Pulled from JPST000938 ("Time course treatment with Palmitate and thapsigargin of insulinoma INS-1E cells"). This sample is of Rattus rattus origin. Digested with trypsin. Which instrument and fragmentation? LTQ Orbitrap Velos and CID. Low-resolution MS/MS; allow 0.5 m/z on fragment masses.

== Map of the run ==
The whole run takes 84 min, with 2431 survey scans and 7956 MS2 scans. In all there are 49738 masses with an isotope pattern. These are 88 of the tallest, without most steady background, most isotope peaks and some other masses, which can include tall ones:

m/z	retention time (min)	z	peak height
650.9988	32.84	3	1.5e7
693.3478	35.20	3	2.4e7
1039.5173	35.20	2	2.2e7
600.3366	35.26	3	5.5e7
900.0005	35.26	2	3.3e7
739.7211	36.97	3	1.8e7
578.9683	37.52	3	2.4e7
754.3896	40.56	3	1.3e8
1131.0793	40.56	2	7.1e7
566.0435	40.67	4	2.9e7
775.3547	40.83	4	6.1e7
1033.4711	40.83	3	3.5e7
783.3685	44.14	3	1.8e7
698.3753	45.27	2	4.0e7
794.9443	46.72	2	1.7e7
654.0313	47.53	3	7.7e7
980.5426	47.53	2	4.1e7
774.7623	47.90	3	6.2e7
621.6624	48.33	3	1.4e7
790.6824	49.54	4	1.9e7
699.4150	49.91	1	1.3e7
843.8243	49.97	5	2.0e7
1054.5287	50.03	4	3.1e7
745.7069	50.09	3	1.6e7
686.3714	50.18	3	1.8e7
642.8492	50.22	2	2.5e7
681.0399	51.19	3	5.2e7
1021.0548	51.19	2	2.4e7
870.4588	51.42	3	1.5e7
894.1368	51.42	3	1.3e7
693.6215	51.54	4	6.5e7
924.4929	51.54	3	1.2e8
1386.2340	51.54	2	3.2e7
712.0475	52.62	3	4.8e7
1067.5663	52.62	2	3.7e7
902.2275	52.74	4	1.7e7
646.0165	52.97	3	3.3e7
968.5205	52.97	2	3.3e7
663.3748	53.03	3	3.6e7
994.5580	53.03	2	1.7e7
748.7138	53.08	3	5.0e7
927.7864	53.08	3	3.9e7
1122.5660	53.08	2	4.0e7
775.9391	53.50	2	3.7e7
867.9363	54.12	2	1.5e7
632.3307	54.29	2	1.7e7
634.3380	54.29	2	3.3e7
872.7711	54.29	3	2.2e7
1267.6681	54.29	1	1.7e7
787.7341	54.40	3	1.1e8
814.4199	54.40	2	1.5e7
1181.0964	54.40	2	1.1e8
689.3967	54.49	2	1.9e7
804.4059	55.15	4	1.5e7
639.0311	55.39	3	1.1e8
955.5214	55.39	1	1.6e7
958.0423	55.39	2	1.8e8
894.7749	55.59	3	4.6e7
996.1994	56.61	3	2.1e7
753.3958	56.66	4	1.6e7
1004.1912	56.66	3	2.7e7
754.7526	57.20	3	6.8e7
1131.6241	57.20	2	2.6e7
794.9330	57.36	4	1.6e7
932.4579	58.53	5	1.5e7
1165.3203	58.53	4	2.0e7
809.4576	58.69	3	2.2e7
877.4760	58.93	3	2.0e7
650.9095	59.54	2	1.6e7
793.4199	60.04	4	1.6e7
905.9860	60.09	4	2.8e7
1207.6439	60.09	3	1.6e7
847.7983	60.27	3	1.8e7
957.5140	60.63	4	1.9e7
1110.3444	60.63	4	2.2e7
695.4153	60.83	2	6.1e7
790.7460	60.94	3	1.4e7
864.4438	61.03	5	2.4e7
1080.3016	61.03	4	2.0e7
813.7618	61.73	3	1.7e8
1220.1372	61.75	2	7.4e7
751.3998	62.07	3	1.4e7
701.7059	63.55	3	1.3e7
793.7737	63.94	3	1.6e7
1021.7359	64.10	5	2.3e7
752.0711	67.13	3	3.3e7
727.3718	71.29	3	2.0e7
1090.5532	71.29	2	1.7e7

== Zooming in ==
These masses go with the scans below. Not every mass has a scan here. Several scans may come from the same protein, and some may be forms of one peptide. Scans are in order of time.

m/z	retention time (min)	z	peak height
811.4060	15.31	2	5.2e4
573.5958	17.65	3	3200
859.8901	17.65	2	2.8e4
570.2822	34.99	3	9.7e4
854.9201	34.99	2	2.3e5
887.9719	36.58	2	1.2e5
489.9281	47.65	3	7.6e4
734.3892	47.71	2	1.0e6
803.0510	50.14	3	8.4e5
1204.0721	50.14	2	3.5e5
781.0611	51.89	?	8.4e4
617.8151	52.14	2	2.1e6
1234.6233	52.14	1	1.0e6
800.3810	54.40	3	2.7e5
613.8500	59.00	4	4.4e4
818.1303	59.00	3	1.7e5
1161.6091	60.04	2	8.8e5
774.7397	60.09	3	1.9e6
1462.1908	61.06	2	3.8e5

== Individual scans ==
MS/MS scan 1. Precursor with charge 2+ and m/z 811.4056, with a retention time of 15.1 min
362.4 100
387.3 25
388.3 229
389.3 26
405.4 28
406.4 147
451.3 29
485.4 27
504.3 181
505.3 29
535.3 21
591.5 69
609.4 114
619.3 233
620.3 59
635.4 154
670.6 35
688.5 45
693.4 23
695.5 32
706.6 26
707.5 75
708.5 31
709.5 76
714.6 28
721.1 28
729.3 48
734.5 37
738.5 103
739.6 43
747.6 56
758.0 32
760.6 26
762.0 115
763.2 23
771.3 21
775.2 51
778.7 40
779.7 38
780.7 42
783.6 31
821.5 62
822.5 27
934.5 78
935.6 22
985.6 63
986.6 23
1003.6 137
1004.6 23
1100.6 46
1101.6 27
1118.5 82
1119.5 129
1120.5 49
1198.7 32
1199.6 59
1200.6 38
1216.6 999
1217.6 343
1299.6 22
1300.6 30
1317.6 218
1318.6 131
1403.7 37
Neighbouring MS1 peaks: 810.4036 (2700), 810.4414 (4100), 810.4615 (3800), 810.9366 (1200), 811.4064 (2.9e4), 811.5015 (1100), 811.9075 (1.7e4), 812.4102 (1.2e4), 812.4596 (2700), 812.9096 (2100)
Peptide call: [+304.2054]-TPGQLSDN[+0.9840]NSRQ [0.98]
Protein: Similar to Vacuolar protein sorting 26 homolog (VPS26 protein homolog), isoform CRA_a (Vps26b, M0R4K2, Rattus norvegicus)
Fragment matches: 406.4 b1, 485.4 b2-H2O, 504.3 y4, 505.3 y4 13C, 619.3 y5, 620.3 y5 13C, 688.5 b4, 734.5 y6, 738.5 b11(2+), 783.6 b5-H2O, 934.5 y8, 935.6 y8 13C, 985.6 b7-H2O, 1003.6 b7, 1004.6 b7 13C, 1100.6 b8-H2O, 1118.5 b8, 1119.5 y10, 1120.5 y10 13C, 1199.6 y11-NH3, 1200.6 y11-NH3 13C, 1216.6 y11, 1217.6 y11 13C

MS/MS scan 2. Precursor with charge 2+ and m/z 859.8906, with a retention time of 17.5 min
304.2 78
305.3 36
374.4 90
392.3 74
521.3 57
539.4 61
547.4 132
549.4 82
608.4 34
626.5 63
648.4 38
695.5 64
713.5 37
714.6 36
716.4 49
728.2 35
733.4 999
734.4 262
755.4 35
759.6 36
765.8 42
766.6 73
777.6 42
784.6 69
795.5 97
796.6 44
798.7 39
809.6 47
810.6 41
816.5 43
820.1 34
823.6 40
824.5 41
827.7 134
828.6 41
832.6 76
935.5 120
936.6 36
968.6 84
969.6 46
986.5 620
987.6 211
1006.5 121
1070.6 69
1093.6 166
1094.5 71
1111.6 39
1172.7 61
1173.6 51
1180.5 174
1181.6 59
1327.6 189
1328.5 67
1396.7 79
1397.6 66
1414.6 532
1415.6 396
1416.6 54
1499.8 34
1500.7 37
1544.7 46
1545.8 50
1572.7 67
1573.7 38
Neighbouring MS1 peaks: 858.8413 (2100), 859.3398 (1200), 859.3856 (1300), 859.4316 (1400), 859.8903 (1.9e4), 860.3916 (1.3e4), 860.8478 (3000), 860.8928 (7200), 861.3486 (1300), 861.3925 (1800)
Peptide call: [+304.2054]-SFSSASDGENEER [0.99]
Protein: RNA polymerase II subunit A C-terminal domain phosphatase (Ctdp1, A0A0G2K0J7, Rattus norvegicus)
Fragment matches: 304.2 y2, 392.3 b1, 521.3 b2-H2O, 539.4 b2, 547.4 y4, 608.4 b3-H2O, 626.5 b3, 695.5 b4-H2O, 713.5 b4, 716.4 y6-NH3, 733.4 y6, 734.4 y6 13C, 766.6 b5-H2O, 784.6 b5, 935.5 y8, 936.6 y8 13C, 968.6 b7-H2O, 969.6 b7-H2O 13C, 986.5 b7, 987.6 b7 13C, 1006.5 y9, 1093.6 y10, 1094.5 y10 13C, 1172.7 b9, 1173.6 b9 13C, 1180.5 y11, 1181.6 y11 13C, 1327.6 y12, 1328.5 y12 13C, 1544.7 b12, 1545.8 b12 13C

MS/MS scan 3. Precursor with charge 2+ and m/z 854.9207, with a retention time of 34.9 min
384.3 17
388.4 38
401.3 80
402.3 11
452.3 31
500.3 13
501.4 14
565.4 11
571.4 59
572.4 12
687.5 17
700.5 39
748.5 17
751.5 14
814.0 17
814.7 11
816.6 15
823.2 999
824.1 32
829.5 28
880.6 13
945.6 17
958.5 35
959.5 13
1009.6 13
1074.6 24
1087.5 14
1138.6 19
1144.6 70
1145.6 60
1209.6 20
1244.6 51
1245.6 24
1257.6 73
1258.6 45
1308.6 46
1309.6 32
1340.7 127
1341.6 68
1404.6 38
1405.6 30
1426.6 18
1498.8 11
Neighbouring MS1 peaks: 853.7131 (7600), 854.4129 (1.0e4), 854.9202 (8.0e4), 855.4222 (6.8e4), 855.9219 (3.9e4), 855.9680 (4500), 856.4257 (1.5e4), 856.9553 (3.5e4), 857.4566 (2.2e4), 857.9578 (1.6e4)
Peptide call: [+304.2054]-M[+15.9949]LGEEEEAVPER [0.99]
Protein: Serine/threonine-protein kinase TAO2 (Taok2, Q9JLS3, Rattus norvegicus)
Fragment matches: 401.3 y3, 402.3 y3 13C, 452.3 b1, 500.3 y4, 565.4 b2, 571.4 y5, 572.4 y5 13C, 700.5 y6, 829.5 y7, 958.5 y8, 959.5 y8 13C, 1009.6 b6, 1138.6 b7, 1144.6 y10, 1145.6 y10 13C, 1209.6 b8, 1257.6 y11, 1258.6 y11 13C, 1308.6 b9, 1309.6 b9 13C

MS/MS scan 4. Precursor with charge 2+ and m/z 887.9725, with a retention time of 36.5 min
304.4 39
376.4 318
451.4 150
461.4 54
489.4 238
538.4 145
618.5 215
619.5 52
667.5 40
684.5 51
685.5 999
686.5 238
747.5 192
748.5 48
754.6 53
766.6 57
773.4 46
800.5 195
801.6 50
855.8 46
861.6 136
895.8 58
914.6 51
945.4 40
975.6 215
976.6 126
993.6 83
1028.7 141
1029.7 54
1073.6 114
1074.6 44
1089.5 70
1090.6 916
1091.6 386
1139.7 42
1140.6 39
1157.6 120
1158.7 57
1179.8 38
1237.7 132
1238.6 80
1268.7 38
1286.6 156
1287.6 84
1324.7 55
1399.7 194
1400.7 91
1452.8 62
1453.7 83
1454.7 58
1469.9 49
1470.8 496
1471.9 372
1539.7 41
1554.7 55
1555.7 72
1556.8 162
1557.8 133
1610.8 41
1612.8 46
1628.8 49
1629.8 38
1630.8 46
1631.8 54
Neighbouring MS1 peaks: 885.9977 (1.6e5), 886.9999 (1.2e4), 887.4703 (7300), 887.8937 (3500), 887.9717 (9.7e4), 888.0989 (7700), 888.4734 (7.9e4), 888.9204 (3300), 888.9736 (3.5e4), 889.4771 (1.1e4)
Peptide call: [+304.2054]-AIEENNN[+0.9840]FSK[+304.2054] [0.50]; or [+304.2054]-ALEENNN[+0.9840]FSK[+304.2054] [0.50]
Protein: Stathmin (Stmn1, P13668, Rattus norvegicus) (or a close relative)
Fragment matches for the first candidate: 376.4 b1, 451.4 y1, 461.4 a2, 489.4 b2, 538.4 y2, 618.5 b3, 619.5 b3 13C, 667.5 y3-H2O, 685.5 y3, 686.5 y3 13C, 747.5 b4, 748.5 b4 13C, 800.5 y4, 801.6 y4 13C, 861.6 b5, 914.6 y5, 975.6 b6, 976.6 b6 13C, 1028.7 y6, 1029.7 y6 13C, 1073.6 b7-NH3, 1074.6 b7-NH3 13C, 1090.6 b7, 1091.6 b7 13C, 1139.7 y7-H2O, 1157.6 y7, 1158.7 y7 13C, 1237.7 b8, 1238.6 b8 13C, 1268.7 y8-H2O, 1286.6 y8, 1287.6 y8 13C, 1324.7 b9, 1399.7 y9, 1400.7 y9 13C

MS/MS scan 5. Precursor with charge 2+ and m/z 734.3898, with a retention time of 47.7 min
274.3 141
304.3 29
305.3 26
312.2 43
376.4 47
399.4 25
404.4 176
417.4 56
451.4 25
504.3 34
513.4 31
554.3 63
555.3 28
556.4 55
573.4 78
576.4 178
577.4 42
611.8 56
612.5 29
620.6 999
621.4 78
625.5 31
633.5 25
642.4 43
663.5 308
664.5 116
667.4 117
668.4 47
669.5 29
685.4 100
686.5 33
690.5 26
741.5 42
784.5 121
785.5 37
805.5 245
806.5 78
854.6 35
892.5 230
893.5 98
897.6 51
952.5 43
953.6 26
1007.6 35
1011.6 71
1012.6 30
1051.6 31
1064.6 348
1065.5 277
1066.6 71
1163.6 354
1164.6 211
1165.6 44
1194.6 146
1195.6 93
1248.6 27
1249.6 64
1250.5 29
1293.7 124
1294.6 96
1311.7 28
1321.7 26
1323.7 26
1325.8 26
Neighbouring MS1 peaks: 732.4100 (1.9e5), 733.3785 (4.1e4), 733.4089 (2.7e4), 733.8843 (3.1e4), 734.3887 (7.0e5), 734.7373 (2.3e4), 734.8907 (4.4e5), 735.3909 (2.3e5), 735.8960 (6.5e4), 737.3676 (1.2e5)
Peptide call: [+304.2054]-VGDNDFLEVR [0.99]
Protein: GTP-binding protein 1 (Gtpbp1, D2XV59, Rattus norvegicus)
Fragment matches: 274.3 y2, 376.4 a1, 404.4 b1, 504.3 y8(2+), 576.4 b3, 577.4 b3 13C, 663.5 y5, 664.5 y5 13C, 690.5 b4, 805.5 b5, 806.5 b5 13C, 892.5 y7, 893.5 y7 13C, 952.5 b6, 953.6 b6 13C, 1007.6 y8, 1064.6 y9, 1194.6 b8, 1195.6 b8 13C, 1293.7 b9, 1294.6 b9 13C

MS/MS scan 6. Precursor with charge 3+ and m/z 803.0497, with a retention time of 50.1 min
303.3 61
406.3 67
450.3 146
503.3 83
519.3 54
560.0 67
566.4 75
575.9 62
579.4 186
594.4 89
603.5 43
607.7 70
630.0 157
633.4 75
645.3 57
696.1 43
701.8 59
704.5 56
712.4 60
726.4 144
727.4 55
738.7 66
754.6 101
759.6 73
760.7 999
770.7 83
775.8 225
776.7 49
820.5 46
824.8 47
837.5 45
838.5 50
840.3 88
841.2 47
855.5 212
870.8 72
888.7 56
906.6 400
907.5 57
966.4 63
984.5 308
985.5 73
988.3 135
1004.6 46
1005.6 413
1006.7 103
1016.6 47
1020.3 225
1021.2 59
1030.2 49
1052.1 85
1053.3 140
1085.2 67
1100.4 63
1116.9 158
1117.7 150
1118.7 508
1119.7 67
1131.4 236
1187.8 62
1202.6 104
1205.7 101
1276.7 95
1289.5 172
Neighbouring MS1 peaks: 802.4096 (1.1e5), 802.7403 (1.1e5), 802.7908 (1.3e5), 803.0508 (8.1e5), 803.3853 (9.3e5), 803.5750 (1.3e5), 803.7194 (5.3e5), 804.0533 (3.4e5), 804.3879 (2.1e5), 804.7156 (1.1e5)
Peptide call: [+304.2054]-TLNASDVLSAM[+15.9949]EEM[+15.9949]EFQR [0.99]
Protein: DNA polymerase epsilon subunit 3 (Pole3, Q642A5, Rattus norvegicus)
Fragment matches: 303.3 y2, 406.3 b1, 450.3 y3, 519.3 b2, 566.4 y8(2+), 579.4 y4, 594.4 b9-H2O(2+), 603.5 b9(2+), 630.0 b10-H2O(2+), 633.4 b3, 645.3 y10(2+), 701.8 y11(2+), 704.5 b4, 712.4 b11(2+), 726.4 y5, 727.4 y5 13C, 855.5 y6, 906.6 b6, 907.5 b6 13C, 966.4 y7-H2O, 984.5 y7, 985.5 y7 13C, 1005.6 b7, 1006.7 b7 13C, 1053.3 b16(2+), 1116.9 b17(2+), 1118.7 b8, 1119.7 b8 13C, 1131.4 y8, 1187.8 b9-H2O, 1202.6 y9, 1205.7 b9, 1276.7 b10, 1289.5 y10

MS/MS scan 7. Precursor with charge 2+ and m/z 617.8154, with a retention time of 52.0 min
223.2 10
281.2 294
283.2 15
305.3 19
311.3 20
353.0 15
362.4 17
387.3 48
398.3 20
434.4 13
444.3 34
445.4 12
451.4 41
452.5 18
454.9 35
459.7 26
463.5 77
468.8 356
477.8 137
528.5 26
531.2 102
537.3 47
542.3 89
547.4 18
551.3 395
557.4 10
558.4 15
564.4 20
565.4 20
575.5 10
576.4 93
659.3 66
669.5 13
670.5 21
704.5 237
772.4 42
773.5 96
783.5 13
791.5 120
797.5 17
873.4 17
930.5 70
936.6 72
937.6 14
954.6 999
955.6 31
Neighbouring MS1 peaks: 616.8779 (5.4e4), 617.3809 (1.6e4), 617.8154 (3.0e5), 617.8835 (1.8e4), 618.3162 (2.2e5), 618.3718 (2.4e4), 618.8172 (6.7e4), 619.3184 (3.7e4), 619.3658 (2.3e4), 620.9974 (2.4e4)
Peptide call: [+304.2054]-GTLQSYFD [0.99]
Protein: Glycine amidinotransferase, mitochondrial (Gatm, P50442, Rattus norvegicus)
Fragment matches: 281.2 y2, 444.3 y3, 463.5 b2, 531.2 y4, 576.4 b3, 659.3 y5, 704.5 b4, 772.4 y6, 773.5 b5-H2O, 791.5 b5, 936.6 b6-H2O, 954.6 b6, 955.6 b6 13C

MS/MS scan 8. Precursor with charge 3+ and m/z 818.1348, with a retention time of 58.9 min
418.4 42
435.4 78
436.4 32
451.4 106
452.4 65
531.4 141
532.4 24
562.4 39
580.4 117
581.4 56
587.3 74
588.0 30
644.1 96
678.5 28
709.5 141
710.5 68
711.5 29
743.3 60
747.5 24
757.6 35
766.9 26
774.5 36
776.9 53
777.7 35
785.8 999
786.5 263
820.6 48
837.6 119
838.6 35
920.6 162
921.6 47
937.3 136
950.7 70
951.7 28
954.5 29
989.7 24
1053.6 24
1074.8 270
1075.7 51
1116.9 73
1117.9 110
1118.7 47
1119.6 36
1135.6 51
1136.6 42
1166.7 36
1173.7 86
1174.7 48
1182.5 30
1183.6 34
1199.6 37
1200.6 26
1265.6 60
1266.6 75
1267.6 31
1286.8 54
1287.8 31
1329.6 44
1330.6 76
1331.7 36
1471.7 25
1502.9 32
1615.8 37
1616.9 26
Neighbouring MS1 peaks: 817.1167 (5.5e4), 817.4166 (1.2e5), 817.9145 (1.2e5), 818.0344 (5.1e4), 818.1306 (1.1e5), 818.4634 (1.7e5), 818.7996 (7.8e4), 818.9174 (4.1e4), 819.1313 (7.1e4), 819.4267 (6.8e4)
Peptide call: [+304.2054]-LLPEYPGVLSEIQEEK[+304.2054] [0.90]
Protein: Dihydrofolate reductase (Dhfr, Q920D2, Rattus norvegicus)
Fragment matches: 418.4 b1, 451.4 y1, 531.4 b2, 532.4 b2 13C, 562.4 y2-H2O, 580.4 y2, 581.4 y2 13C, 644.1 b9(2+), 678.5 b10-H2O(2+), 709.5 y3, 710.5 y3 13C, 757.6 b4, 766.9 y11(2+), 820.6 y4-NH3, 837.6 y4, 838.6 y4 13C, 920.6 b5, 921.6 b5 13C, 937.3 b14(2+), 950.7 y5, 951.7 y5 13C, 1074.8 b7, 1075.7 b7 13C, 1166.7 y7, 1173.7 b8, 1174.7 b8 13C, 1286.8 b9, 1287.8 b9 13C, 1502.9 b11

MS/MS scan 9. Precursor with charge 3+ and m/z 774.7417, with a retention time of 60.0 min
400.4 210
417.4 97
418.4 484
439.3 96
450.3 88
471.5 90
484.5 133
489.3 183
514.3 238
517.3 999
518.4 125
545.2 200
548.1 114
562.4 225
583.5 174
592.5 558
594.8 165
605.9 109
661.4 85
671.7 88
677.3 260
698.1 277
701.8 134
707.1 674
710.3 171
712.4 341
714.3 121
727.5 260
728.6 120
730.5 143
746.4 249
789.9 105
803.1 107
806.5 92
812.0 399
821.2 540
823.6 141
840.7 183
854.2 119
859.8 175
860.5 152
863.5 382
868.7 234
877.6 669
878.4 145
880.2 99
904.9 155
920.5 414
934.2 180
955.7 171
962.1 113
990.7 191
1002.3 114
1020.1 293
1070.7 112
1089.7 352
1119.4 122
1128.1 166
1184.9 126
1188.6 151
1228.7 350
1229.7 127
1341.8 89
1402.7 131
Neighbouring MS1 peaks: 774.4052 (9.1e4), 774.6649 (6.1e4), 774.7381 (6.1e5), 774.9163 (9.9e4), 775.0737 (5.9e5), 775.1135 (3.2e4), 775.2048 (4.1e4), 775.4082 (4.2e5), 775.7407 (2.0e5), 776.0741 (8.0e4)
Peptide call: [+304.2054]-LALC[+57.0215]DIVVDVGGEYNPQR [0.99]
Protein: MYG1 exonuclease (Myg1, Q641W2, Rattus norvegicus)
Fragment matches: 400.4 y3, 418.4 b1, 489.3 b2, 514.3 y4, 677.3 y5, 701.8 b10(2+), 730.5 b11(2+), 806.5 y6, 823.6 b13(2+), 863.5 y7, 877.6 b5, 904.9 b14(2+), 920.5 y8, 962.1 b15(2+), 990.7 b6, 1089.7 b7, 1188.6 b8, 1402.7 b10

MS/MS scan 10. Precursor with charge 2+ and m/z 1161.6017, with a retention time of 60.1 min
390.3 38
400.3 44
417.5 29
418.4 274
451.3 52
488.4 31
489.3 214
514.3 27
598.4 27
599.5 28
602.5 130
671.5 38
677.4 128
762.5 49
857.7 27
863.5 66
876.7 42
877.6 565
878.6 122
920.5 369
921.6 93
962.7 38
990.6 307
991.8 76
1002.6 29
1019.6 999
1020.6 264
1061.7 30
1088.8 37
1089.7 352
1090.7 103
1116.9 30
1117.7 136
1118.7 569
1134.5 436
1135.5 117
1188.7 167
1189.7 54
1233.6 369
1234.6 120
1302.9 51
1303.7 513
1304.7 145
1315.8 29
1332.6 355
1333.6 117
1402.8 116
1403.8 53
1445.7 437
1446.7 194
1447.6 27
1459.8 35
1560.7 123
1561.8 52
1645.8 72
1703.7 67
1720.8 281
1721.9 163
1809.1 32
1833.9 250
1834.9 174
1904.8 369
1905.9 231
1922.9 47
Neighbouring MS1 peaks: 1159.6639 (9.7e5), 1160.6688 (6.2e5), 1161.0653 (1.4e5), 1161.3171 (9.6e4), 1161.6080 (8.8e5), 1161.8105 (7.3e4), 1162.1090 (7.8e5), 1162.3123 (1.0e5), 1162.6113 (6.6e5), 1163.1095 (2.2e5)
The same neutral mass as scan 9, in a different charge state and at about the same time. The peaks in common include that scan's b7, b8, b10, y3, y4, y5, y7 and y8.
Peptide call: [+304.2054]-LALC[+57.0215]DIVVDVGGEYNPQR [0.99]
Protein: MYG1 exonuclease (Myg1, Q641W2, Rattus norvegicus)
Fragment matches: 390.3 a1, 400.3 y3, 418.4 b1, 489.3 b2, 514.3 y4, 602.5 b3, 677.4 y5, 762.5 b4, 863.5 y7, 877.6 b5, 878.6 b5 13C, 920.5 y8, 921.6 y8 13C, 962.7 a6, 990.6 b6, 991.8 b6 13C, 1002.6 y9-NH3, 1019.6 y9, 1020.6 y9 13C, 1061.7 a7, 1089.7 b7, 1090.7 b7 13C, 1134.5 y10, 1135.5 y10 13C, 1188.7 b8, 1189.7 b8 13C, 1233.6 y11, 1234.6 y11 13C, 1303.7 b9, 1304.7 b9 13C, 1315.8 y12-NH3, 1332.6 y12, 1333.6 y12 13C, 1402.8 b10, 1403.8 b10 13C, 1445.7 y13, 1446.7 y13 13C, 1459.8 b11, 1560.7 y14, 1561.8 y14 13C, 1645.8 b13, 1703.7 y15-NH3, 1720.8 y15, 1721.9 y15 13C, 1809.1 b14, 1833.9 y16, 1834.9 y16 13C, 1904.8 y17, 1905.9 y17 13C, 1922.9 b15

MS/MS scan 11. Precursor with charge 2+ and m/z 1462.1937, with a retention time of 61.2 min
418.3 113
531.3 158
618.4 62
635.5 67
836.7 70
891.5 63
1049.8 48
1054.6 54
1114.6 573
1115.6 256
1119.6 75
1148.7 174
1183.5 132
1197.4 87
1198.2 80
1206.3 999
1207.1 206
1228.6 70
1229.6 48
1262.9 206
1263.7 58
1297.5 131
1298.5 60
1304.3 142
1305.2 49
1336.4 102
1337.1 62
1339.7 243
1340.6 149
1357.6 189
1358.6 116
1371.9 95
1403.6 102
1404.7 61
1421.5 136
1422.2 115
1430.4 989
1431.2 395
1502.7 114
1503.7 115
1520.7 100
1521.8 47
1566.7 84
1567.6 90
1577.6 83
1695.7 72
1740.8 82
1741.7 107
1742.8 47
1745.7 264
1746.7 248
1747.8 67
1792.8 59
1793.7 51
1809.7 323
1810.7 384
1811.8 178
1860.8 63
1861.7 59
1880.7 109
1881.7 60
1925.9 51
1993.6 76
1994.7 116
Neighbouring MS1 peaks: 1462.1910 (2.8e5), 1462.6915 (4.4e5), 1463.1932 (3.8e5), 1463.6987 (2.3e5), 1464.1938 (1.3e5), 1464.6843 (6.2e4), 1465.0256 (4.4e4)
Peptide call: no peptide assigned

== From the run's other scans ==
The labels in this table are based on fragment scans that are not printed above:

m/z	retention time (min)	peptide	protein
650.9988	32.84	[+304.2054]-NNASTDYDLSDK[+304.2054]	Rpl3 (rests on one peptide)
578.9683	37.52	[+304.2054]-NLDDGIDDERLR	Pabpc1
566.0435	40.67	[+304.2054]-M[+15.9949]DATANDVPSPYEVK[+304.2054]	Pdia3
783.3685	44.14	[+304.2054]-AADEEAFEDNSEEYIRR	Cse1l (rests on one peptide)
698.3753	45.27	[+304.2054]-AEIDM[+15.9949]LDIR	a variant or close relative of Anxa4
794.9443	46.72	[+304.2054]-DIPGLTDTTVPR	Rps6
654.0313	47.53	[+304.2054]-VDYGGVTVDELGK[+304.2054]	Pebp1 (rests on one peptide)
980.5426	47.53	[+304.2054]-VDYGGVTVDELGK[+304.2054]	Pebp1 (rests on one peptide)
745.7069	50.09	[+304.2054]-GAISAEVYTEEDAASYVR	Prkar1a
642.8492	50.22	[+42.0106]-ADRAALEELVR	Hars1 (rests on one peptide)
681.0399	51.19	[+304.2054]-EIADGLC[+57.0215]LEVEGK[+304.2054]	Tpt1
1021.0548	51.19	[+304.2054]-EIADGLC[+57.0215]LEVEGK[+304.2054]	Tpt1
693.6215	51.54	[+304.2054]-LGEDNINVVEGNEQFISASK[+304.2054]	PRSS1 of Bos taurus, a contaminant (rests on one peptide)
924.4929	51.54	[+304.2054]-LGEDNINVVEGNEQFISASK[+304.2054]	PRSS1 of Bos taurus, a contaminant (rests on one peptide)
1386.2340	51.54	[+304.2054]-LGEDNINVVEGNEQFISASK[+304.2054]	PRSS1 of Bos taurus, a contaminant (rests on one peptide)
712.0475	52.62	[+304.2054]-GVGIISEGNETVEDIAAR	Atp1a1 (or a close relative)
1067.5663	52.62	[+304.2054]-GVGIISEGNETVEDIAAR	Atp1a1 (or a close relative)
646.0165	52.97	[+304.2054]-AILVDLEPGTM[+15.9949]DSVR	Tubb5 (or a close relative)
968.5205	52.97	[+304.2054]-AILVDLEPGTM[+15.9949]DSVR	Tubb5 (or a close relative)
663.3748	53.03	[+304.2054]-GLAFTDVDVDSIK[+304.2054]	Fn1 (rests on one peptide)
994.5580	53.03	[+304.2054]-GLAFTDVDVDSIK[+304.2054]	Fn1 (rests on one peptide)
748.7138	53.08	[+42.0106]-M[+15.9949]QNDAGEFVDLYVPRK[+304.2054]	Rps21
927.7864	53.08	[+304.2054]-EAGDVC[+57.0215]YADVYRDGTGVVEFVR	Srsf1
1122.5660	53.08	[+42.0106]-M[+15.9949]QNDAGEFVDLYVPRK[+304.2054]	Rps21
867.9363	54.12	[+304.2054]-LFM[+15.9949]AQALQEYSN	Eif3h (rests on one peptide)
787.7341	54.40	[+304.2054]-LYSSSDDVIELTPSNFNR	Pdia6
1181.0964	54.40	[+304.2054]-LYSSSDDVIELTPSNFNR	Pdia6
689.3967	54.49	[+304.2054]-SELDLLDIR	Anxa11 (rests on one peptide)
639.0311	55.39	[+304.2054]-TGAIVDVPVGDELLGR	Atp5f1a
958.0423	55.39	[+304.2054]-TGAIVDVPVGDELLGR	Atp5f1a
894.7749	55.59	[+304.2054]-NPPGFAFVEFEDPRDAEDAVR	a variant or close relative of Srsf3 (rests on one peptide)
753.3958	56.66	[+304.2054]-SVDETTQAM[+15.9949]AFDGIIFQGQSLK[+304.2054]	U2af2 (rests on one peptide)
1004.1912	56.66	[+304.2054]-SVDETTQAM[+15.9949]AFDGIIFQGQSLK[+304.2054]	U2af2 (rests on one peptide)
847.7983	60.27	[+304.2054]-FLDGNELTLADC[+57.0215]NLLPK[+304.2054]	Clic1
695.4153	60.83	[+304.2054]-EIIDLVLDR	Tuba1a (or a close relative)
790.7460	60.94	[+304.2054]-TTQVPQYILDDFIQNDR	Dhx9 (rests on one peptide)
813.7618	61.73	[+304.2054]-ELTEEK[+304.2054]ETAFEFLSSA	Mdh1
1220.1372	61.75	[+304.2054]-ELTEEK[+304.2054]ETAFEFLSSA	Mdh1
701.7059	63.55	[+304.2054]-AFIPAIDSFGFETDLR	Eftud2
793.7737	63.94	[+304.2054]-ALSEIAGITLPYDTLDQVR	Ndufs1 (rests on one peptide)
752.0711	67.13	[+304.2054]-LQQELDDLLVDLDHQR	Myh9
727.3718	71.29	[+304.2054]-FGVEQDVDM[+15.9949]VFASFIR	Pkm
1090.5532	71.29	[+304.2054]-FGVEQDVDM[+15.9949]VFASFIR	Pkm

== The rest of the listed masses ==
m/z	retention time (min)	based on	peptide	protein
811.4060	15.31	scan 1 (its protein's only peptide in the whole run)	[+304.2054]-TPGQLSDN[+0.9840]NSRQ	Vps26b (rests on one peptide)
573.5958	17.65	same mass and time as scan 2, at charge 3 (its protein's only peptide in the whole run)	[+304.2054]-SFSSASDGENEER	Ctdp1 (rests on one peptide)
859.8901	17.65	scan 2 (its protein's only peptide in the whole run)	[+304.2054]-SFSSASDGENEER	Ctdp1 (rests on one peptide)
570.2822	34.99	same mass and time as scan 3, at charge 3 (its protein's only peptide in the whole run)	[+304.2054]-M[+15.9949]LGEEEEAVPER	Taok2 (rests on one peptide)
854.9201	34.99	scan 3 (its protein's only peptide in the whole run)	[+304.2054]-M[+15.9949]LGEEEEAVPER	Taok2 (rests on one peptide)
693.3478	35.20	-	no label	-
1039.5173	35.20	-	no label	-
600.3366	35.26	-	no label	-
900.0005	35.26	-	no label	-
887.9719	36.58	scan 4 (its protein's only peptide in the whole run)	[+304.2054]-AIEENNN[+0.9840]FSK[+304.2054] (I or L uncertain)	Stmn1 (or a close relative) (rests on one peptide)
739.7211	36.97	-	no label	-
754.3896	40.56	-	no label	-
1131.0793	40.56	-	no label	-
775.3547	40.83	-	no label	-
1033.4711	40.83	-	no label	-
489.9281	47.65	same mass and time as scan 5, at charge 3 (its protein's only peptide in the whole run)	[+304.2054]-VGDNDFLEVR	Gtpbp1 (rests on one peptide)
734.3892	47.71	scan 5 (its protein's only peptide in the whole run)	[+304.2054]-VGDNDFLEVR	Gtpbp1 (rests on one peptide)
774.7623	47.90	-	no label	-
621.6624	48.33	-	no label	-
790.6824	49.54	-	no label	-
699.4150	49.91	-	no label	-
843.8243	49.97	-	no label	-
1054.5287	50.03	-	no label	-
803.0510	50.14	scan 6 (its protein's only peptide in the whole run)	[+304.2054]-TLNASDVLSAM[+15.9949]EEM[+15.9949]EFQR	Pole3 (rests on one peptide)
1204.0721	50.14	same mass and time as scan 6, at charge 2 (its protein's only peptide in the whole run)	[+304.2054]-TLNASDVLSAM[+15.9949]EEM[+15.9949]EFQR	Pole3 (rests on one peptide)
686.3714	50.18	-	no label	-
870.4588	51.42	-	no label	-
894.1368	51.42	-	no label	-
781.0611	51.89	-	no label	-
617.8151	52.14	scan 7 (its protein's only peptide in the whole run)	[+304.2054]-GTLQSYFD	Gatm (rests on one peptide)
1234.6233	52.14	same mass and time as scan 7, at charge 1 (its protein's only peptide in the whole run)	[+304.2054]-GTLQSYFD	Gatm (rests on one peptide)
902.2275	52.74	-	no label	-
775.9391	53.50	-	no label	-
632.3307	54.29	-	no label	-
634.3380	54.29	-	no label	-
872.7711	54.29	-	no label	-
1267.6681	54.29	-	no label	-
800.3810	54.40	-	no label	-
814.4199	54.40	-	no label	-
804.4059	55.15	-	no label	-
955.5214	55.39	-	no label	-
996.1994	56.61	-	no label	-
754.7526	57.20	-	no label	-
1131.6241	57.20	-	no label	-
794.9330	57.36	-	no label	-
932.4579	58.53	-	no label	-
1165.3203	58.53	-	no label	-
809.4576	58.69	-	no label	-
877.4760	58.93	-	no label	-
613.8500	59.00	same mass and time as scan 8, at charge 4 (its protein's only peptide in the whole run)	[+304.2054]-LLPEYPGVLSEIQEEK[+304.2054]	Dhfr (rests on one peptide)
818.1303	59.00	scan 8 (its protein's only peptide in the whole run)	[+304.2054]-LLPEYPGVLSEIQEEK[+304.2054]	Dhfr (rests on one peptide)
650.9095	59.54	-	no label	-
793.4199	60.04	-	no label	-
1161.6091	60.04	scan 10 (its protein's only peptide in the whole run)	[+304.2054]-LALC[+57.0215]DIVVDVGGEYNPQR	Myg1 (rests on one peptide)
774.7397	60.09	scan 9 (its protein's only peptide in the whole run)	[+304.2054]-LALC[+57.0215]DIVVDVGGEYNPQR	Myg1 (rests on one peptide)
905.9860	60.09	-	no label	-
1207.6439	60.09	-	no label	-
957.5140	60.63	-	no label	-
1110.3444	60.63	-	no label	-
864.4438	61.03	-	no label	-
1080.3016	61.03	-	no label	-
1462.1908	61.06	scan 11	no label	-
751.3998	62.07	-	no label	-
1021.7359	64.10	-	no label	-